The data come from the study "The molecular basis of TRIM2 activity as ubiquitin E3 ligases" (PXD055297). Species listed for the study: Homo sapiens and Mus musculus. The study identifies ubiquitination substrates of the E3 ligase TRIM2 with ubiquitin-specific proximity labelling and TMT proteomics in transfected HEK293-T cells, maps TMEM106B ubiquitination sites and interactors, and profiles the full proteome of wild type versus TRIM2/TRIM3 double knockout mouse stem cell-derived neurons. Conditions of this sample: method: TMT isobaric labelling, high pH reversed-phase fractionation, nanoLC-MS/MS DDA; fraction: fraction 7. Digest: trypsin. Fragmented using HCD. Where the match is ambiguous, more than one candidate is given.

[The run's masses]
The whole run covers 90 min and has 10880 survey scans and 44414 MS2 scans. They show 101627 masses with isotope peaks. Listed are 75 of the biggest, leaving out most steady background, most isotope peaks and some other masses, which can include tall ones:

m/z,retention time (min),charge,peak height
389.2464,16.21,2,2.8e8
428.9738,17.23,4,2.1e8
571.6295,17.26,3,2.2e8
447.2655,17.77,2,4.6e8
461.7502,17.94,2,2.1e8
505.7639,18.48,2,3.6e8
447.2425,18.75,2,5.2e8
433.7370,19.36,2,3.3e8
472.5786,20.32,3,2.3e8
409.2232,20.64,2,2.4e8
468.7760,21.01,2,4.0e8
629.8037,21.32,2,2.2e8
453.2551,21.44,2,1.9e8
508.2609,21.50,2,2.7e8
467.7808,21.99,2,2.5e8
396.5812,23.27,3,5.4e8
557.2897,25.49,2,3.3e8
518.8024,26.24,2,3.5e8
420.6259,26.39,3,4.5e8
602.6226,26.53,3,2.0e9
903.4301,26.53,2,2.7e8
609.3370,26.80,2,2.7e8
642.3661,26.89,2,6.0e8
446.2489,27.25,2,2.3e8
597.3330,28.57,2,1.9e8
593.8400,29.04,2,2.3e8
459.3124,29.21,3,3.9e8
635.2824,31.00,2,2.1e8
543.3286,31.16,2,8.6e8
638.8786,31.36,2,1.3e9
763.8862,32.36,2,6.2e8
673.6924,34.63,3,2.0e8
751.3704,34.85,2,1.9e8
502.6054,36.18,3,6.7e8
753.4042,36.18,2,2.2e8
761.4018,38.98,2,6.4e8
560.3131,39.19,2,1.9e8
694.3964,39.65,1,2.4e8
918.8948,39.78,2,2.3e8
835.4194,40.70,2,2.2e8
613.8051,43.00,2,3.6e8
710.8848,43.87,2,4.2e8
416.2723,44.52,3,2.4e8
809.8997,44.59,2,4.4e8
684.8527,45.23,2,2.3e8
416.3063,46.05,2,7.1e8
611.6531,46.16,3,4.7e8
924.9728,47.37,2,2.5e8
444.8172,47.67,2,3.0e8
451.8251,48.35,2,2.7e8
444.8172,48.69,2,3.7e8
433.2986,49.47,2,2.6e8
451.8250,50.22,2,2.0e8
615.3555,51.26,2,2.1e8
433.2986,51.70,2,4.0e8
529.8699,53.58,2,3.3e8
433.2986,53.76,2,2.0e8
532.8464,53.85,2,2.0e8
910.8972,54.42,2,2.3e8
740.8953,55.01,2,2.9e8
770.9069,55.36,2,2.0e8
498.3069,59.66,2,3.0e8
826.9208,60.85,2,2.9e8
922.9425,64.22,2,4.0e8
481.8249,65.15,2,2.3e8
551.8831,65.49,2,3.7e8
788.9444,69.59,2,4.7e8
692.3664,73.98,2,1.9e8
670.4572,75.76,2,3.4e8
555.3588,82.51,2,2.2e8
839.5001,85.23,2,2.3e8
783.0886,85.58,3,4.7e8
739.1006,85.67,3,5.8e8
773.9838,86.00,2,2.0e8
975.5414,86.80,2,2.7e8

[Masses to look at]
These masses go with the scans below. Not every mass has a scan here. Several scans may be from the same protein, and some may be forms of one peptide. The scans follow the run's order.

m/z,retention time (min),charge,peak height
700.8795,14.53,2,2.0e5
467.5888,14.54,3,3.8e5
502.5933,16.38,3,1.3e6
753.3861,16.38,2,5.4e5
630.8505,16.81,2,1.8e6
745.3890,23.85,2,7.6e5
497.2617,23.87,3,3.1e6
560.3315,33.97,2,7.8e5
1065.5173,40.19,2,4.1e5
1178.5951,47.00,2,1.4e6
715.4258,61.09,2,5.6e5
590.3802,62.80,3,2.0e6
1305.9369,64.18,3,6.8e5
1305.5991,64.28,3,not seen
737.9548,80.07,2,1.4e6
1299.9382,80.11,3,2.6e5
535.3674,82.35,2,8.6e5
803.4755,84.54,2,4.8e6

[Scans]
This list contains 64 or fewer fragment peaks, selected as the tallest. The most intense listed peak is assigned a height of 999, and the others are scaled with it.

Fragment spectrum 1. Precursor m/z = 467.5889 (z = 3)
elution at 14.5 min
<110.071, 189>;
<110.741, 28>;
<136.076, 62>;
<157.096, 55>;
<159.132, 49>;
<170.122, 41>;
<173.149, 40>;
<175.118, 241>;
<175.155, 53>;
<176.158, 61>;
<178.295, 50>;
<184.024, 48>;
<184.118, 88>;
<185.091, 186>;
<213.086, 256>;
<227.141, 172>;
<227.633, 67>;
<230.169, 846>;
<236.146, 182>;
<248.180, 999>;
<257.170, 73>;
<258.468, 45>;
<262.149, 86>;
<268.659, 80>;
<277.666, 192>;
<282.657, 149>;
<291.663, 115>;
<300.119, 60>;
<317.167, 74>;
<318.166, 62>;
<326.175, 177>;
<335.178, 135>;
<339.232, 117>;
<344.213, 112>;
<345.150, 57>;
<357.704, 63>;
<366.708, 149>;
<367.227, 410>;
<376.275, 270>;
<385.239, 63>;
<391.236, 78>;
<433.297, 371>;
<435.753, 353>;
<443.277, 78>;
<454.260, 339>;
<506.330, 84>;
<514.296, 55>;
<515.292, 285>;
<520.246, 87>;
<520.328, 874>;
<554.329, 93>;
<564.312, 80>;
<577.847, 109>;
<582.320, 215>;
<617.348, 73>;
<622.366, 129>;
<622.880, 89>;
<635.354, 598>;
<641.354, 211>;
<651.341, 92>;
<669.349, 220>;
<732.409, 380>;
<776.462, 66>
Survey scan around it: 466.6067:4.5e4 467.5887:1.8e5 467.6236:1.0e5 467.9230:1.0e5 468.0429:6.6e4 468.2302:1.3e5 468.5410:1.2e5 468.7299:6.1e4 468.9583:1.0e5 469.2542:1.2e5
First choice: [+229.1629]-HSQSPDSGK[+229.1629]
Assignment confidence: 0.99
From: Cingulin (Cgn, P59242)
Explained peaks: 376.275 (y1), 433.297 (y2), 520.328 (y3), 635.354 (y4), 732.409 (y5), 366.708 (y5^2+), 367.227 (b1), 184.118 (b1^2+), 454.260 (b2), 227.633 (b2^2+), 582.320 (b3), 291.663 (b3^2+), 669.349 (b4), 335.178 (b4^2+), 617.348 (y4-H2O), 357.704 (y5-H2O^2+), 564.312 (b3-H2O), 282.657 (b3-H2O^2+), 651.341 (b4-H2O), 326.175 (b4-H2O^2+), 339.232 (a1), 554.329 (a3), 641.354 (a4), 157.096 (internal SP-CO), 185.091 (internal SP), 213.086 (internal PD), 300.119 (internal SPD), 110.071 (imm H), 230.169 (whole tag)

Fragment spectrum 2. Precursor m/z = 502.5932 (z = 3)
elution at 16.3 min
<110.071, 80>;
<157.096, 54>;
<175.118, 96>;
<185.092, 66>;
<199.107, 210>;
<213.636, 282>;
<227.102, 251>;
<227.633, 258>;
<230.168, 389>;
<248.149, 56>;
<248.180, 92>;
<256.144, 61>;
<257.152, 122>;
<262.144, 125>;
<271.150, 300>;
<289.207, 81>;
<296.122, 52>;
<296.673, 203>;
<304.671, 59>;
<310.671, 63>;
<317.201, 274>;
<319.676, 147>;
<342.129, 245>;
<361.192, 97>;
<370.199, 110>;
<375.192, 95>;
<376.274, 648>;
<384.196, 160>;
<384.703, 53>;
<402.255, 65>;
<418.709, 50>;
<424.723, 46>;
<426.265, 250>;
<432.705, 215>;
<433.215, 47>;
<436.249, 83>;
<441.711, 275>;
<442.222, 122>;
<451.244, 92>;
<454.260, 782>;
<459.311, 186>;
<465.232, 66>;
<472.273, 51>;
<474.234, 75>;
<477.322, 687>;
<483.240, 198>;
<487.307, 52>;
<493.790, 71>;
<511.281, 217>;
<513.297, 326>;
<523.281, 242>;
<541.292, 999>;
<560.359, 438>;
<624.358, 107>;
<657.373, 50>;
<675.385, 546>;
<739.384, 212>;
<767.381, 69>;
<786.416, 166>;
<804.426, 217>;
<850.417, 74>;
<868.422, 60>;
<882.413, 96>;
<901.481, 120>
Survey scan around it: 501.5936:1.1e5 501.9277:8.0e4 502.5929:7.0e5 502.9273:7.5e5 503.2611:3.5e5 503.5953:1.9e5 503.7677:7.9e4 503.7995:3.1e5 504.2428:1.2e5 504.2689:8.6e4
First choice: [+229.1629]-SHSPEDM[+15.9949]TK[+229.1629]
Assignment confidence: 0.99
From: Protein ABHD13 (Abhd13, Q80UX8)
Explained peaks: 376.274 (y1), 477.322 (y2), 624.358 (y3), 739.384 (y4), 370.199 (y4^2+), 868.422 (y5), 483.240 (y6^2+), 317.201 (b1), 454.260 (b2), 227.633 (b2^2+), 541.292 (b3), 271.150 (b3^2+), 319.676 (b4^2+), 767.381 (b5), 384.196 (b5^2+), 882.413 (b6), 441.711 (b6^2+), 459.311 (y2-H2O), 560.359 (y3-CH4SO), 675.385 (y4-CH4SO), 361.192 (y4-H2O^2+), 804.426 (y5-CH4SO), 850.417 (y5-H2O), 901.481 (y6-CH4SO), 451.244 (y6-CH4SO^2+), 474.234 (y6-H2O^2+), 436.249 (b2-H2O), 523.281 (b3-H2O), 262.144 (b3-H2O^2+), 310.671 (b4-H2O^2+), 375.192 (b5-H2O^2+), 432.705 (b6-H2O^2+), 289.207 (a1), 426.265 (a2), 513.297 (a3), 157.096 (internal SP-CO), 185.092 (internal SP), 199.107 (internal PE-CO), 227.102 (internal PE), 342.129 (internal PED), 110.071 (imm H), 230.168 (whole tag)

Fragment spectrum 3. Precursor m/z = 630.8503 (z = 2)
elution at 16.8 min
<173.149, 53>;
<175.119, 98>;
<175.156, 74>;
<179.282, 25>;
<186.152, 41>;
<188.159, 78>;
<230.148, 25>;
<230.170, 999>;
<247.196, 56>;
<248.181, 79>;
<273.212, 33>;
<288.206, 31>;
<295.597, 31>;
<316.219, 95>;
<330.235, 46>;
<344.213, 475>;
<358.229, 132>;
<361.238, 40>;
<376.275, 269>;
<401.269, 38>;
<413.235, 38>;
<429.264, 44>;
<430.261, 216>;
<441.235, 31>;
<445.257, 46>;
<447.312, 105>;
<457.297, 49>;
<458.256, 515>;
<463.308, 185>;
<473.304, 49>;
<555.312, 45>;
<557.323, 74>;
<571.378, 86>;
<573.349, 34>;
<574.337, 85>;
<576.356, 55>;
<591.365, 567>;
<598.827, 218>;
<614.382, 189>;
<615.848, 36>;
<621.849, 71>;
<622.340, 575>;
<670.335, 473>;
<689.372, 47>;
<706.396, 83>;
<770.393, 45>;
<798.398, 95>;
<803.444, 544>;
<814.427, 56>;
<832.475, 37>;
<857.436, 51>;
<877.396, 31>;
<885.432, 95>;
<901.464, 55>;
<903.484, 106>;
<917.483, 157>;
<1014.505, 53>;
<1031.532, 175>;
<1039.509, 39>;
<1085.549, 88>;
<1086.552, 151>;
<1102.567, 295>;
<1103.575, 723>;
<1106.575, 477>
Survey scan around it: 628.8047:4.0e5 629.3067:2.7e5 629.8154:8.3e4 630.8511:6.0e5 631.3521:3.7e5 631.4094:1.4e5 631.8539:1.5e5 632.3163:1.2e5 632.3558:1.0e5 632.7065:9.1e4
First choice: [+229.1629]-NNPDQSK[+229.1629]
Assignment confidence: 0.99
From: U3 small nucleolar ribonucleoprotein protein MPP10 (Mphosph10, Q810V0)
Explained peaks: 376.275 (y1), 463.308 (y2), 591.365 (y3), 706.396 (y4), 803.444 (y5), 917.483 (y6), 344.213 (b1), 458.256 (b2), 555.312 (b3), 670.335 (b4), 798.398 (b5), 885.432 (b6), 573.349 (y3-H2O), 574.337 (y3-NH3), 689.372 (y4-NH3), 316.219 (a1), 430.261 (a2), 770.393 (a5), 857.436 (a6), 621.849 (p-H2O^2+), 622.340 (p-NH3^2+), 230.170 (whole tag)

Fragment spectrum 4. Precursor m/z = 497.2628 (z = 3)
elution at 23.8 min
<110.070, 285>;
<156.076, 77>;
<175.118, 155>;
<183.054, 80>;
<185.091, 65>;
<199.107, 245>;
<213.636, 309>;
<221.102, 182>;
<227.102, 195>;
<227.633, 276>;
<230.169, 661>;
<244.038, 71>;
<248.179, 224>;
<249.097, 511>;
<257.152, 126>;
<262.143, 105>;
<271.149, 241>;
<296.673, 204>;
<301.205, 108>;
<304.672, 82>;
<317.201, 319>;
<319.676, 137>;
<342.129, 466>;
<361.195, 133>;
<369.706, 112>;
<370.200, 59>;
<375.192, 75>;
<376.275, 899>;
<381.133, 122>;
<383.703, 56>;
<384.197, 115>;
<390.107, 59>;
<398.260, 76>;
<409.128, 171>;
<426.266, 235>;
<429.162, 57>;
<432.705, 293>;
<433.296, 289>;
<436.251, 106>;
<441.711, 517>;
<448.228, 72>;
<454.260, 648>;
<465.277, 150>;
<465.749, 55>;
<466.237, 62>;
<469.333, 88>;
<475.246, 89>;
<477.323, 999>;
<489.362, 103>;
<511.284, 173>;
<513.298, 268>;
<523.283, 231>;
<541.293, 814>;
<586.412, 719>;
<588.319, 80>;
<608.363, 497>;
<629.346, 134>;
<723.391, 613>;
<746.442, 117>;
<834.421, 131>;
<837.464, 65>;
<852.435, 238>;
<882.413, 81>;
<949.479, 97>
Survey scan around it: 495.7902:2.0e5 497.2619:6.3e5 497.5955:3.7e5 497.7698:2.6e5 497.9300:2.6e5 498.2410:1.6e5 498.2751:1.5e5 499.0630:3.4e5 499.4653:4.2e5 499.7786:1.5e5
Against scan 2, the neutral mass is about 15.99 Da lighter. Recurring here: that scan's b3, b3^2+, b4^2+, b5^2+, b6, b6^2+, y1 and y2. Moved by the same mass, divided by the ion's charge: scan 2's y3 to 608.363, y4 to 723.391, y5 to 852.435, y6^2+ to 475.246.
First choice: [+229.1629]-SHSPEDMTK[+229.1629]
Assignment confidence: 0.99
From: Protein ABHD13 (Abhd13, Q80UX8)
Explained peaks: 376.275 (y1), 477.323 (y2), 608.363 (y3), 723.391 (y4), 852.435 (y5), 949.479 (y6), 475.246 (y6^2+), 317.201 (b1), 454.260 (b2), 227.633 (b2^2+), 541.293 (b3), 271.149 (b3^2+), 319.676 (b4^2+), 384.197 (b5^2+), 882.413 (b6), 441.711 (b6^2+), 834.421 (y5-H2O), 466.237 (y6-H2O^2+), 436.251 (b2-H2O), 523.283 (b3-H2O), 262.143 (b3-H2O^2+), 375.192 (b5-H2O^2+), 432.705 (b6-H2O^2+), 426.266 (a2), 513.298 (a3), 185.091 (internal SP), 199.107 (internal PE-CO), 227.102 (internal PE), 342.129 (internal PED), 429.162 (internal SPED), 110.070 (imm H), 230.169 (whole tag)

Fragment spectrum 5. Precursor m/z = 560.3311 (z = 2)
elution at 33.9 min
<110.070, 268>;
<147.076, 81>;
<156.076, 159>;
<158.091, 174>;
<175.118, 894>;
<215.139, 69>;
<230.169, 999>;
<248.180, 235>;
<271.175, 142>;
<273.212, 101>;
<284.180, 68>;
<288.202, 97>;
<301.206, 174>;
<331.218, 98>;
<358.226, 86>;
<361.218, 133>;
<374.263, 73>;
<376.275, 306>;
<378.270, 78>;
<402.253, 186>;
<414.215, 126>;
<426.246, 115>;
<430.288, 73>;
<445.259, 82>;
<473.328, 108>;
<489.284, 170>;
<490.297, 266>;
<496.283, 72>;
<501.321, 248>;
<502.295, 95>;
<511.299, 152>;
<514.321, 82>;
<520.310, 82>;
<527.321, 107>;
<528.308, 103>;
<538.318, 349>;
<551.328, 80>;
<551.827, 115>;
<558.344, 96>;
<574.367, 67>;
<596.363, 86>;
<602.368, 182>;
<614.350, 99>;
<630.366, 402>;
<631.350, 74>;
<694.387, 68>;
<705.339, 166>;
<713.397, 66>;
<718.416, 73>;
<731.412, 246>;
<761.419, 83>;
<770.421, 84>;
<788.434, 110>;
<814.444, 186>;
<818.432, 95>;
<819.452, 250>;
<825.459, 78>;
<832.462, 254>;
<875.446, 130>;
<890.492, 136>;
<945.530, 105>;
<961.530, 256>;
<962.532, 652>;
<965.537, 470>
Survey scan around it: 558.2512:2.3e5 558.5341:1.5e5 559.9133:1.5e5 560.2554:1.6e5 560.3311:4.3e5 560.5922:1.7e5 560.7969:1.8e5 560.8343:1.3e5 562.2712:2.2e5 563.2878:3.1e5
First choice: [+229.1629]-ATVETTLR
Assignment confidence: 0.99
From: Cingulin (Cgn, P59242)
Explained peaks: 175.118 (y1), 288.202 (y2), 490.297 (y4), 718.416 (y6), 819.452 (y7), 301.206 (b1), 402.253 (b2), 501.321 (b3), 630.366 (b4), 731.412 (b5), 832.462 (b6), 945.530 (b7), 158.091 (y1-NH3), 271.175 (y2-NH3), 713.397 (b5-H2O), 814.444 (b6-H2O), 273.212 (a1), 374.263 (a2), 473.328 (a3), 602.368 (a4), 551.328 (p-H2O^2+), 230.169 (whole tag)

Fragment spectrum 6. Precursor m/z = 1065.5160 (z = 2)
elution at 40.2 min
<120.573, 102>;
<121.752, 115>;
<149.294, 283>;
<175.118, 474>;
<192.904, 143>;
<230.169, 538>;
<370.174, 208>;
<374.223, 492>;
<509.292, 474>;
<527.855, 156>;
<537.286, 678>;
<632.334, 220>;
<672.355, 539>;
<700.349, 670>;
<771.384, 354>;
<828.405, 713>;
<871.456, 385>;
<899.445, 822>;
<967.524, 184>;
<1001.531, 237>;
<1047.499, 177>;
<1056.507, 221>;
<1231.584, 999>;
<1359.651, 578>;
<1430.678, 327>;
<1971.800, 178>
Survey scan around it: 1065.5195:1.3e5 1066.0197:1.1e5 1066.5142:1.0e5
First choice: [+229.1629]-GSYYAGAPSGQTELSQER
Assignment confidence: 0.99
From: Transcription factor Gibbin (Ahdc1, Q6PAL7)
Explained peaks: 175.118 (y1), 632.334 (y5), 1047.499 (y9), 1231.584 (y11), 1359.651 (y13), 1430.678 (y14), 374.223 (b2), 537.286 (b3), 700.349 (b4), 771.384 (b5), 828.405 (b6), 899.445 (b7), 509.292 (a3), 672.355 (a4), 1056.507 (p-H2O^2+), 230.169 (whole tag)

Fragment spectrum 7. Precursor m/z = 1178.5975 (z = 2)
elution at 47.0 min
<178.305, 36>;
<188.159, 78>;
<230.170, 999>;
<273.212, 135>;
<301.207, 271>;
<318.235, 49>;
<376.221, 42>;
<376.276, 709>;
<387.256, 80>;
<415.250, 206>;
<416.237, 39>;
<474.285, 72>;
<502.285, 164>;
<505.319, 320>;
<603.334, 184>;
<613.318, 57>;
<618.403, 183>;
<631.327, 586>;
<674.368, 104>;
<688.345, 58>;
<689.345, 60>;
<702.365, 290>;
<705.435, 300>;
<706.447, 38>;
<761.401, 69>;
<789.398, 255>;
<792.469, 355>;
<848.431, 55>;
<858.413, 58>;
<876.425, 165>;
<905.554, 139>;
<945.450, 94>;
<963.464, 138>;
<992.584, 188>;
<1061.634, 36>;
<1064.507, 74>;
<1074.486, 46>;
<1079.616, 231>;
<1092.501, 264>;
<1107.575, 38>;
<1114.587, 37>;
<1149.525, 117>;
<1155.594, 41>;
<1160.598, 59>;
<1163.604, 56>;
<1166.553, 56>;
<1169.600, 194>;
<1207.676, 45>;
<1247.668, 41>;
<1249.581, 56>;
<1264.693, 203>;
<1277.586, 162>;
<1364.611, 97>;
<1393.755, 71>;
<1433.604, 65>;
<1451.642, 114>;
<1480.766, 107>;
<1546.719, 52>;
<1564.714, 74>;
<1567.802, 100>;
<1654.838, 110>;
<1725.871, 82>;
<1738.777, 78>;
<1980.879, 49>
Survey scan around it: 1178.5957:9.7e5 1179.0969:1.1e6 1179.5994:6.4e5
First choice: [+229.1629]-ANSEASSSEGQSSLSSLEK[+229.1629]
Assignment confidence: 0.99
From: Transcription factor Gibbin (Ahdc1, Q6PAL7)
Explained peaks: 376.276 (y1), 505.319 (y2), 618.403 (y3), 705.435 (y4), 792.469 (y5), 905.554 (y6), 992.584 (y7), 1079.616 (y8), 1207.676 (y9), 1264.693 (y10), 1393.755 (y11), 1480.766 (y12), 1567.802 (y13), 1654.838 (y14), 1725.871 (y15), 301.207 (b1), 415.250 (b2), 502.285 (b3), 631.327 (b4), 702.365 (b5), 789.398 (b6), 876.425 (b7), 963.464 (b8), 1092.501 (b9), 1149.525 (b10), 1277.586 (b11), 1364.611 (b12), 1451.642 (b13), 1564.714 (b14), 1738.777 (b16), 1247.668 (y10-NH3), 613.318 (b4-H2O), 858.413 (b7-H2O), 945.450 (b8-H2O), 1074.486 (b9-H2O), 1546.719 (b14-H2O), 273.212 (a1), 387.256 (a2), 474.285 (a3), 603.334 (a4), 674.368 (a5), 761.401 (a6), 848.431 (a7), 1064.507 (a9), 1249.581 (a11), 1169.600 (p-H2O^2+), 230.170 (whole tag)

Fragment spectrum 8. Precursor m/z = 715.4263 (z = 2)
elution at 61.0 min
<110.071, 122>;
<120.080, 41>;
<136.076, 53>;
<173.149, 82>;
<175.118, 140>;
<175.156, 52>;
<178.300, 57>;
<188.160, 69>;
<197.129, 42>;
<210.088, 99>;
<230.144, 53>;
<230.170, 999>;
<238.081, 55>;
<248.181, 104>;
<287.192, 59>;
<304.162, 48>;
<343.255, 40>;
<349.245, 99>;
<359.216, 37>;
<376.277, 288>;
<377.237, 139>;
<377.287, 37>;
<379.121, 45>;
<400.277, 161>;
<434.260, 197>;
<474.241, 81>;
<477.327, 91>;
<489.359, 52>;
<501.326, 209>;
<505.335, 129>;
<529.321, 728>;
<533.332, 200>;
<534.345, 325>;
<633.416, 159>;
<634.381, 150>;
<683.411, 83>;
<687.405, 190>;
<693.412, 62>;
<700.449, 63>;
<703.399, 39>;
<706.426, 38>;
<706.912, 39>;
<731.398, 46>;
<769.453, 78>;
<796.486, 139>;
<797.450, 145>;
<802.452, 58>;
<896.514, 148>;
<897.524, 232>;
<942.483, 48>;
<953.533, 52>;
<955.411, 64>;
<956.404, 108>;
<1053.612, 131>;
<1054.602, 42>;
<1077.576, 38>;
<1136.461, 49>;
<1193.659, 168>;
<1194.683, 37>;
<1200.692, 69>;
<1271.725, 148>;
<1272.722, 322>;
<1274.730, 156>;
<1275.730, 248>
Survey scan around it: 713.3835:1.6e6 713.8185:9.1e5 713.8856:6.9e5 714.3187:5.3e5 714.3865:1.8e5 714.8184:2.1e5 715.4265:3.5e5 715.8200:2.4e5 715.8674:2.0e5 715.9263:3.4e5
First choice: [+229.1629]-FGVTYVGTK[+229.1629]
Assignment confidence: 0.99
From: Mitochondrial import receptor subunit TOM40 homolog (Tomm40, Q9QYA2)
Explained peaks: 376.277 (y1), 477.327 (y2), 534.345 (y3), 633.416 (y4), 796.486 (y5), 897.524 (y6), 1053.612 (y8), 377.237 (b1), 434.260 (b2), 533.332 (b3), 634.381 (b4), 797.450 (b5), 896.514 (b6), 953.533 (b7), 349.245 (a1), 505.335 (a3), 769.453 (a5), 706.426 (p-H2O^2+), 706.912 (p-NH3^2+), 120.080 (imm F), 136.076 (imm Y), 230.170 (whole tag)

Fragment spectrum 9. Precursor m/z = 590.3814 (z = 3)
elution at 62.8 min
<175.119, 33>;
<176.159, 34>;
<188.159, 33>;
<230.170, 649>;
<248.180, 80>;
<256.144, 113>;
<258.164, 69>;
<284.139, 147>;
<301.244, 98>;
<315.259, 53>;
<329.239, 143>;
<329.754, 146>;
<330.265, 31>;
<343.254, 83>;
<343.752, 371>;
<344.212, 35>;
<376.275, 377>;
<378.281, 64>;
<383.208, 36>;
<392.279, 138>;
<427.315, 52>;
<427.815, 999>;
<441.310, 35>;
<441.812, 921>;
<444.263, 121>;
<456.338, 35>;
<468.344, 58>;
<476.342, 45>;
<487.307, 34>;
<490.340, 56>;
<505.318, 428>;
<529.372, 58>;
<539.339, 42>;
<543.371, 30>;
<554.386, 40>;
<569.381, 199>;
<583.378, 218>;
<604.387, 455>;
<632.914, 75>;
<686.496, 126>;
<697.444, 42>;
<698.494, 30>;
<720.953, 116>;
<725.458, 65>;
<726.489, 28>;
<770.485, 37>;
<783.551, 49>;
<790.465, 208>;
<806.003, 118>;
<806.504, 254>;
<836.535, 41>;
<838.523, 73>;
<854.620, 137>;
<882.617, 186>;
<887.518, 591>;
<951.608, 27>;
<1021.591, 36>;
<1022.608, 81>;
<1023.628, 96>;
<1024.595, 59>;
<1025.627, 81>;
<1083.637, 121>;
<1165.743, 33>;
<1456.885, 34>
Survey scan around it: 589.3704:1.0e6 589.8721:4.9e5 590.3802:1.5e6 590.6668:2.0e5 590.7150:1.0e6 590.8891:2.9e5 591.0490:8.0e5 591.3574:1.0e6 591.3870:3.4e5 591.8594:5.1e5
First choice: [+229.1629]-VK[+229.1629]PVPWVEK[+229.1629]
Assignment confidence: 0.99
From: Replication factor C subunit 4 (Rfc4, Q99J62)
Explained peaks: 376.275 (y1), 505.318 (y2), 604.387 (y3), 790.465 (y4), 887.518 (y5), 444.263 (y5^2+), 1083.637 (y7), 720.953 (y8^2+), 329.239 (b1), 686.496 (b2), 343.752 (b2^2+), 783.551 (b3), 392.279 (b3^2+), 882.617 (b4), 441.812 (b4^2+), 490.340 (b5^2+), 1165.743 (b6), 583.378 (b6^2+), 632.914 (b7^2+), 487.307 (y2-H2O), 301.244 (a1), 854.620 (a4), 256.144 (internal PW-CO), 284.139 (internal PW), 383.208 (internal VPW), 554.386 (internal K[+229.1629]PV), 230.170 (whole tag)

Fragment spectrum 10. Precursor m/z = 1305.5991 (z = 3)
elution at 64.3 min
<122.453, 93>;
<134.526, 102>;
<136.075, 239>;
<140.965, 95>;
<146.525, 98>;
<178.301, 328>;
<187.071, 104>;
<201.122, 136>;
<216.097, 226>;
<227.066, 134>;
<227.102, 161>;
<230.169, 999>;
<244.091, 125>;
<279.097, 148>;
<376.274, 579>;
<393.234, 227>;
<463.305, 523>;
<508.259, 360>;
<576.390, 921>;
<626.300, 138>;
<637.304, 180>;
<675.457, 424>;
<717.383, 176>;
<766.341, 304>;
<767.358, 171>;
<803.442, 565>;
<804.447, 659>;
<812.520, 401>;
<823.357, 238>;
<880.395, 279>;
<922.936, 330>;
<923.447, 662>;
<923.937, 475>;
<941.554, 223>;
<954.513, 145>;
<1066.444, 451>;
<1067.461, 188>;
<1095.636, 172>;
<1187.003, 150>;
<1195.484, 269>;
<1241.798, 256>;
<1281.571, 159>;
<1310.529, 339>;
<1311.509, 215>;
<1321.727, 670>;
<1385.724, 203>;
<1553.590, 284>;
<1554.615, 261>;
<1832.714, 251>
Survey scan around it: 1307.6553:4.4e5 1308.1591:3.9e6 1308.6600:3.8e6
First choice: [+229.1629]-YDEEGGGEEDQDYDLSQLQQPEAM[+15.9949]EHVLSK[+229.1629] isolated at M+1
Assignment confidence: 0.40
Also possible: [+229.1629]-YDEEGGGEEDQDYDLSQ[+0.9840]LQQPEAM[+15.9949]EHVLSK[+229.1629], 0.20; [+229.1629]-YDEEGGGEEDQDYDLSQLQ[+0.9840]QPEAM[+15.9949]EHVLSK[+229.1629], 0.15; [+229.1629]-YDEEGGGEEDQDYDLSQLQQ[+0.9840]PEAM[+15.9949]EHVLSK[+229.1629], 0.10
Either deamidation, or the instrument picked a heavier isotope.
From: Cadherin-4 (Cdh4, P39038)
Explained peaks (top candidate): 376.274 (y1), 463.305 (y2), 576.390 (y3), 675.457 (y4), 812.520 (y5), 941.554 (y6), 1385.724 (y10), 393.234 (b1), 508.259 (b2), 637.304 (b3), 766.341 (b4), 823.357 (b5), 880.395 (b6), 1066.444 (b8), 1195.484 (b9), 1310.529 (b10), 1553.590 (b12), 1095.636 (y8-CH4SO), 1321.727 (y10-CH4SO), 187.071 (internal EG), 201.122 (internal LS), 216.097 (internal SQ), 227.102 (internal PE), 244.091 (internal DQ), 279.097 (internal DY), 136.075 (imm Y), 230.169 (whole tag)

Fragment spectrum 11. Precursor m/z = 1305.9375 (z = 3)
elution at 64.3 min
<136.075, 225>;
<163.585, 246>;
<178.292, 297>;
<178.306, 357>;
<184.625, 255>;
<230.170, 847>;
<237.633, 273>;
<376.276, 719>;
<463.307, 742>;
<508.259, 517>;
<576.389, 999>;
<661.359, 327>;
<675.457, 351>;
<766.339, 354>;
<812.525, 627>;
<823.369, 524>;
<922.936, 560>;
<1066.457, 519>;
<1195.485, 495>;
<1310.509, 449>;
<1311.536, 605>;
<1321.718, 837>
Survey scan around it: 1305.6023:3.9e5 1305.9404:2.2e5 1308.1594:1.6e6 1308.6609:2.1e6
First choice: [+229.1629]-YDEEGGGEEDQDYDLSQLQQPEAM[+15.9949]EHVLSK[+229.1629] isolated at M+2
Assignment confidence: 0.80
Also possible: [+229.1629]-YDEEGGGEEDQDYDLSQLQQP[+15.9949]EAMEHVLSK[+229.1629] isolated at M+2, 0.10
Positional isomers that this scan does not fully resolve.
From: Cadherin-4 (Cdh4, P39038)
Explained peaks (top candidate): 376.276 (y1), 463.307 (y2), 576.389 (y3), 675.457 (y4), 812.525 (y5), 508.259 (b2), 766.339 (b4), 823.369 (b5), 1066.457 (b8), 1195.485 (b9), 1310.509 (b10), 136.075 (imm Y), 230.170 (whole tag)

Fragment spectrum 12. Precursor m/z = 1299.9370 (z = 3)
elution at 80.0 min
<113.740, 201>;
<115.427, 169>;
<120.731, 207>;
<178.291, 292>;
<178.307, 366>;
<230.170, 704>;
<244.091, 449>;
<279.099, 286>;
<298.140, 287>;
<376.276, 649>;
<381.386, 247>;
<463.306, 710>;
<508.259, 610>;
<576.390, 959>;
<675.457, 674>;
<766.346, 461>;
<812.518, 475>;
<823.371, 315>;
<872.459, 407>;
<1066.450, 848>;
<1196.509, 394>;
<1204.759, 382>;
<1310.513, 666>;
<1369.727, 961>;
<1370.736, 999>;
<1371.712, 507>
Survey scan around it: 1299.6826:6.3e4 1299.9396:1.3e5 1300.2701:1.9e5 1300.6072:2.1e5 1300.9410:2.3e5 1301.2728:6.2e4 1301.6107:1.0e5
First choice: [+229.1629]-YDEEGGGEEDQDYDLSQLQQPEAMEHVLSK[+229.1629]
Assignment confidence: 0.90
From: Cadherin-4 (Cdh4, P39038)
Explained peaks: 376.276 (y1), 463.306 (y2), 576.390 (y3), 675.457 (y4), 812.518 (y5), 1369.727 (y10), 508.259 (b2), 766.346 (b4), 823.371 (b5), 1066.450 (b8), 1310.513 (b10), 244.091 (internal DQ), 279.099 (internal DY), 298.140 (internal PEA), 230.170 (whole tag), 1370.736 (y10 isotope)

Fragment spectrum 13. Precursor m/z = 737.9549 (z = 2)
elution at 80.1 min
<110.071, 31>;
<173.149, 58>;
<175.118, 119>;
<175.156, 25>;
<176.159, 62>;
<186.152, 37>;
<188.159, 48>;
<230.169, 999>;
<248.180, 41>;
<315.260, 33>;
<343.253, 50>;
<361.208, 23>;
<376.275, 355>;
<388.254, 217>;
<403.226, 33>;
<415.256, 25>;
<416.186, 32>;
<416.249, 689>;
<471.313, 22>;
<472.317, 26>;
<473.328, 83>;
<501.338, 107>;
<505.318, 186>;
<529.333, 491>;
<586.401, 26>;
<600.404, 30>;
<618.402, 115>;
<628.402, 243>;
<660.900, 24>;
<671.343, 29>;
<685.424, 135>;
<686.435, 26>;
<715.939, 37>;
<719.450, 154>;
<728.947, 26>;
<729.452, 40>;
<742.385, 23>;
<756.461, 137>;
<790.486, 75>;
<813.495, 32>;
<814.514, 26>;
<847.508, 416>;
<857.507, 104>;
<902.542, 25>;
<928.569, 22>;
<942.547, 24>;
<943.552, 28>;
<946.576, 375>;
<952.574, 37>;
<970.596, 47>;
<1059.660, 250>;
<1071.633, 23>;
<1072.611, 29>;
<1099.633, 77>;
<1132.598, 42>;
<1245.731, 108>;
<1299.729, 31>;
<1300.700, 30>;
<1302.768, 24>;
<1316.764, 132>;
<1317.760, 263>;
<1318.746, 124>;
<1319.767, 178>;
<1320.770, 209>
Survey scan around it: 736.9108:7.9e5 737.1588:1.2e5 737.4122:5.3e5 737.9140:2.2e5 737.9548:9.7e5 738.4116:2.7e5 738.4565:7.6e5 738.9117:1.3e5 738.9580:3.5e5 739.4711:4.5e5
First choice: [+229.1629]-WIVGATLEK[+229.1629]
Assignment confidence: 0.99
From: Mitochondrial import receptor subunit TOM40 homolog (Tomm40, Q9QYA2)
Explained peaks: 376.275 (y1), 505.318 (y2), 618.402 (y3), 719.450 (y4), 790.486 (y5), 847.508 (y6), 946.576 (y7), 1059.660 (y8), 416.249 (b1), 529.333 (b2), 628.402 (b3), 685.424 (b4), 756.461 (b5), 857.507 (b6), 970.596 (b7), 1099.633 (b8), 415.256 (y6-H2O^2+), 928.569 (y7-H2O), 952.574 (b7-H2O), 388.254 (a1), 501.338 (a2), 600.404 (a3), 1071.633 (a8), 728.947 (p-H2O^2+), 230.169 (whole tag), 729.452 (p-H2O^2+ isotope)

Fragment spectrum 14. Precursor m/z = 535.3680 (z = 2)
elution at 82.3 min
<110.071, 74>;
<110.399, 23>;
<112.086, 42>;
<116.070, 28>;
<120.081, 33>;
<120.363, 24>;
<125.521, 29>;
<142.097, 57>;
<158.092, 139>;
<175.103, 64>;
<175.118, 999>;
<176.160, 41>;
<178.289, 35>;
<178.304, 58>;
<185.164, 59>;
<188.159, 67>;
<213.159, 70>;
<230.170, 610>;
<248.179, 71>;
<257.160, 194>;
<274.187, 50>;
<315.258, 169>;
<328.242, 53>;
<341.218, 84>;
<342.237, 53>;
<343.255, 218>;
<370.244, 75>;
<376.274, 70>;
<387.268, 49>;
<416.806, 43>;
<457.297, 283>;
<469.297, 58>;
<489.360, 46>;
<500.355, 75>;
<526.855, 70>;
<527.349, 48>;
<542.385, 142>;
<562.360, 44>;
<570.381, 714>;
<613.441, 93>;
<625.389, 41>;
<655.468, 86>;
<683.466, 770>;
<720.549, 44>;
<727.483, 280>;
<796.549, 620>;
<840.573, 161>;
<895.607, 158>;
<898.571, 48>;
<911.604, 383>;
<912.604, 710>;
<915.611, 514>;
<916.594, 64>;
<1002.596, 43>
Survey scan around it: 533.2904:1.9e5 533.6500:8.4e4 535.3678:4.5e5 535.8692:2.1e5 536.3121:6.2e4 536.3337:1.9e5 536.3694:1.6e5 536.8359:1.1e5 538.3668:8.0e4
First choice: [+229.1629]-LNLILVR
Assignment confidence: 0.98
From: Protein ABHD13 (Abhd13, Q80UX8)
Explained peaks: 175.118 (y1), 274.187 (y2), 387.268 (y3), 500.355 (y4), 613.441 (y5), 727.483 (y6), 343.255 (b1), 457.297 (b2), 570.381 (b3), 683.466 (b4), 796.549 (b5), 895.607 (b6), 158.092 (y1-NH3), 257.160 (y2-NH3), 370.244 (y3-NH3), 315.258 (a1), 542.385 (a3), 655.468 (a4), 526.855 (p-NH3^2+), 185.164 (internal LV-CO), 213.159 (internal LV), 341.218 (internal NLI), 112.086 (imm R-NH3), 230.170 (whole tag)

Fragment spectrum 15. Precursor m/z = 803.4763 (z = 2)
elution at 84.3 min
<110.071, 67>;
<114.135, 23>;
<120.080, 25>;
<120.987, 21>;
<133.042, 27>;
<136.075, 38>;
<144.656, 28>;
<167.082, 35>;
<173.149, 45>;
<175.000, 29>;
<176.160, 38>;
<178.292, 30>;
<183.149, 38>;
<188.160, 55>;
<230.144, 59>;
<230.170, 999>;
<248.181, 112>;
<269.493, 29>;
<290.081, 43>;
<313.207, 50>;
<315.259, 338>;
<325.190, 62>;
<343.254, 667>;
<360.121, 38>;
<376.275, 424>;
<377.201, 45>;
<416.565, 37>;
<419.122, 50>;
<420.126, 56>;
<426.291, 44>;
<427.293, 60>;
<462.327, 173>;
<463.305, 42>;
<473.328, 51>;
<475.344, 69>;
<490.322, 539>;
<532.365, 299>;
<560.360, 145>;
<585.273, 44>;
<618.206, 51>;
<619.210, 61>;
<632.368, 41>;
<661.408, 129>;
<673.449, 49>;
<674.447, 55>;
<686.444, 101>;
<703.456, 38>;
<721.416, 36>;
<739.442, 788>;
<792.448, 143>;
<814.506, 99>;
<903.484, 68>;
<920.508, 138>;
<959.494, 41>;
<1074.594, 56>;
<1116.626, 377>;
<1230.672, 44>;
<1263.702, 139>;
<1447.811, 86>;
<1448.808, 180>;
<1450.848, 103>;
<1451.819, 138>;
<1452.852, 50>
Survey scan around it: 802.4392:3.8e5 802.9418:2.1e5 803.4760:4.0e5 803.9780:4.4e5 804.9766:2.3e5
First choice: [+229.1629]-LFPVQMEGVK[+229.1629]
Assignment confidence: 0.99
From: Mitochondrial import receptor subunit TOM40 homolog (Tomm40, Q9QYA2)
Explained peaks: 376.275 (y1), 475.344 (y2), 532.365 (y3), 661.408 (y4), 792.448 (y5), 920.508 (y6), 1116.626 (y8), 1263.702 (y9), 343.254 (b1), 490.322 (b2), 686.444 (b4), 814.506 (b5), 1074.594 (b7), 1230.672 (b9), 903.484 (y6-NH3), 315.259 (a1), 462.327 (a2), 585.273 (internal PVQME), 120.080 (imm F), 230.170 (whole tag)

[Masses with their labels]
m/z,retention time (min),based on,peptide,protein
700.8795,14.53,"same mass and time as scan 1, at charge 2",[+229.1629]-HSQSPDSGK[+229.1629],Cgn
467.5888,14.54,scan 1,[+229.1629]-HSQSPDSGK[+229.1629],Cgn
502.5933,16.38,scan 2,[+229.1629]-SHSPEDM[+15.9949]TK[+229.1629],Abhd13
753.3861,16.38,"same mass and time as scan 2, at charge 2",[+229.1629]-SHSPEDM[+15.9949]TK[+229.1629],Abhd13
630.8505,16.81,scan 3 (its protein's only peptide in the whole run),[+229.1629]-NNPDQSK[+229.1629],Mphosph10 (rests on one peptide)
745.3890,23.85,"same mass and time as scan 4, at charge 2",[+229.1629]-SHSPEDMTK[+229.1629],Abhd13
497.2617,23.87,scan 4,[+229.1629]-SHSPEDMTK[+229.1629],Abhd13
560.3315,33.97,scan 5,[+229.1629]-ATVETTLR,Cgn
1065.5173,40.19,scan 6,[+229.1629]-GSYYAGAPSGQTELSQER,Ahdc1
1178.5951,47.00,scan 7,[+229.1629]-ANSEASSSEGQSSLSSLEK[+229.1629],Ahdc1
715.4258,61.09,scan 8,[+229.1629]-FGVTYVGTK[+229.1629],Tomm40
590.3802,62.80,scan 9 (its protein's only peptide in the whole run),[+229.1629]-VK[+229.1629]PVPWVEK[+229.1629],Rfc4 (rests on one peptide)
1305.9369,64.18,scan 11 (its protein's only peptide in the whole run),[+229.1629]-YDEEGGGEEDQDYDLSQLQQPEAM[+15.9949]EHVLSK[+229.1629] isolated at M+2 (site uncertain),Cdh4 (rests on one peptide)
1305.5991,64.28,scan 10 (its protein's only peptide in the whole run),[+229.1629]-YDEEGGGEEDQDYDLSQLQQPEAM[+15.9949]EHVLSK[+229.1629] isolated at M+1 (uncertain),Cdh4 (rests on one peptide)
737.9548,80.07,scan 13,[+229.1629]-WIVGATLEK[+229.1629],Tomm40
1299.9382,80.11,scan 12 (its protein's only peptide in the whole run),[+229.1629]-YDEEGGGEEDQDYDLSQLQQPEAMEHVLSK[+229.1629],Cdh4 (rests on one peptide)
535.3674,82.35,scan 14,[+229.1629]-LNLILVR,Abhd13
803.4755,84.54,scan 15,[+229.1629]-LFPVQMEGVK[+229.1629],Tomm40

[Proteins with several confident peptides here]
- Scans 1 and 5: 2 peptides of Cingulin (Cgn, P59242). These scans cover residues 442-450 and 707-714 of its 1191 residues.
- Scans 2, 4 and 14: 2 peptides of Protein ABHD13 (Abhd13, Q80UX8). These scans cover residues 99-105 and 321-329 of its 337 residues.
- Scans 6 and 7: 2 peptides of Transcription factor Gibbin (Ahdc1, Q6PAL7). These scans cover residues 811-828 and 1178-1196 of its 1594 residues.
- Scans 8, 13 and 15: 3 peptides of Mitochondrial import receptor subunit TOM40 homolog (Tomm40, Q9QYA2). These scans cover residues 93-102, 131-139 and 322-330 of its 361 residues.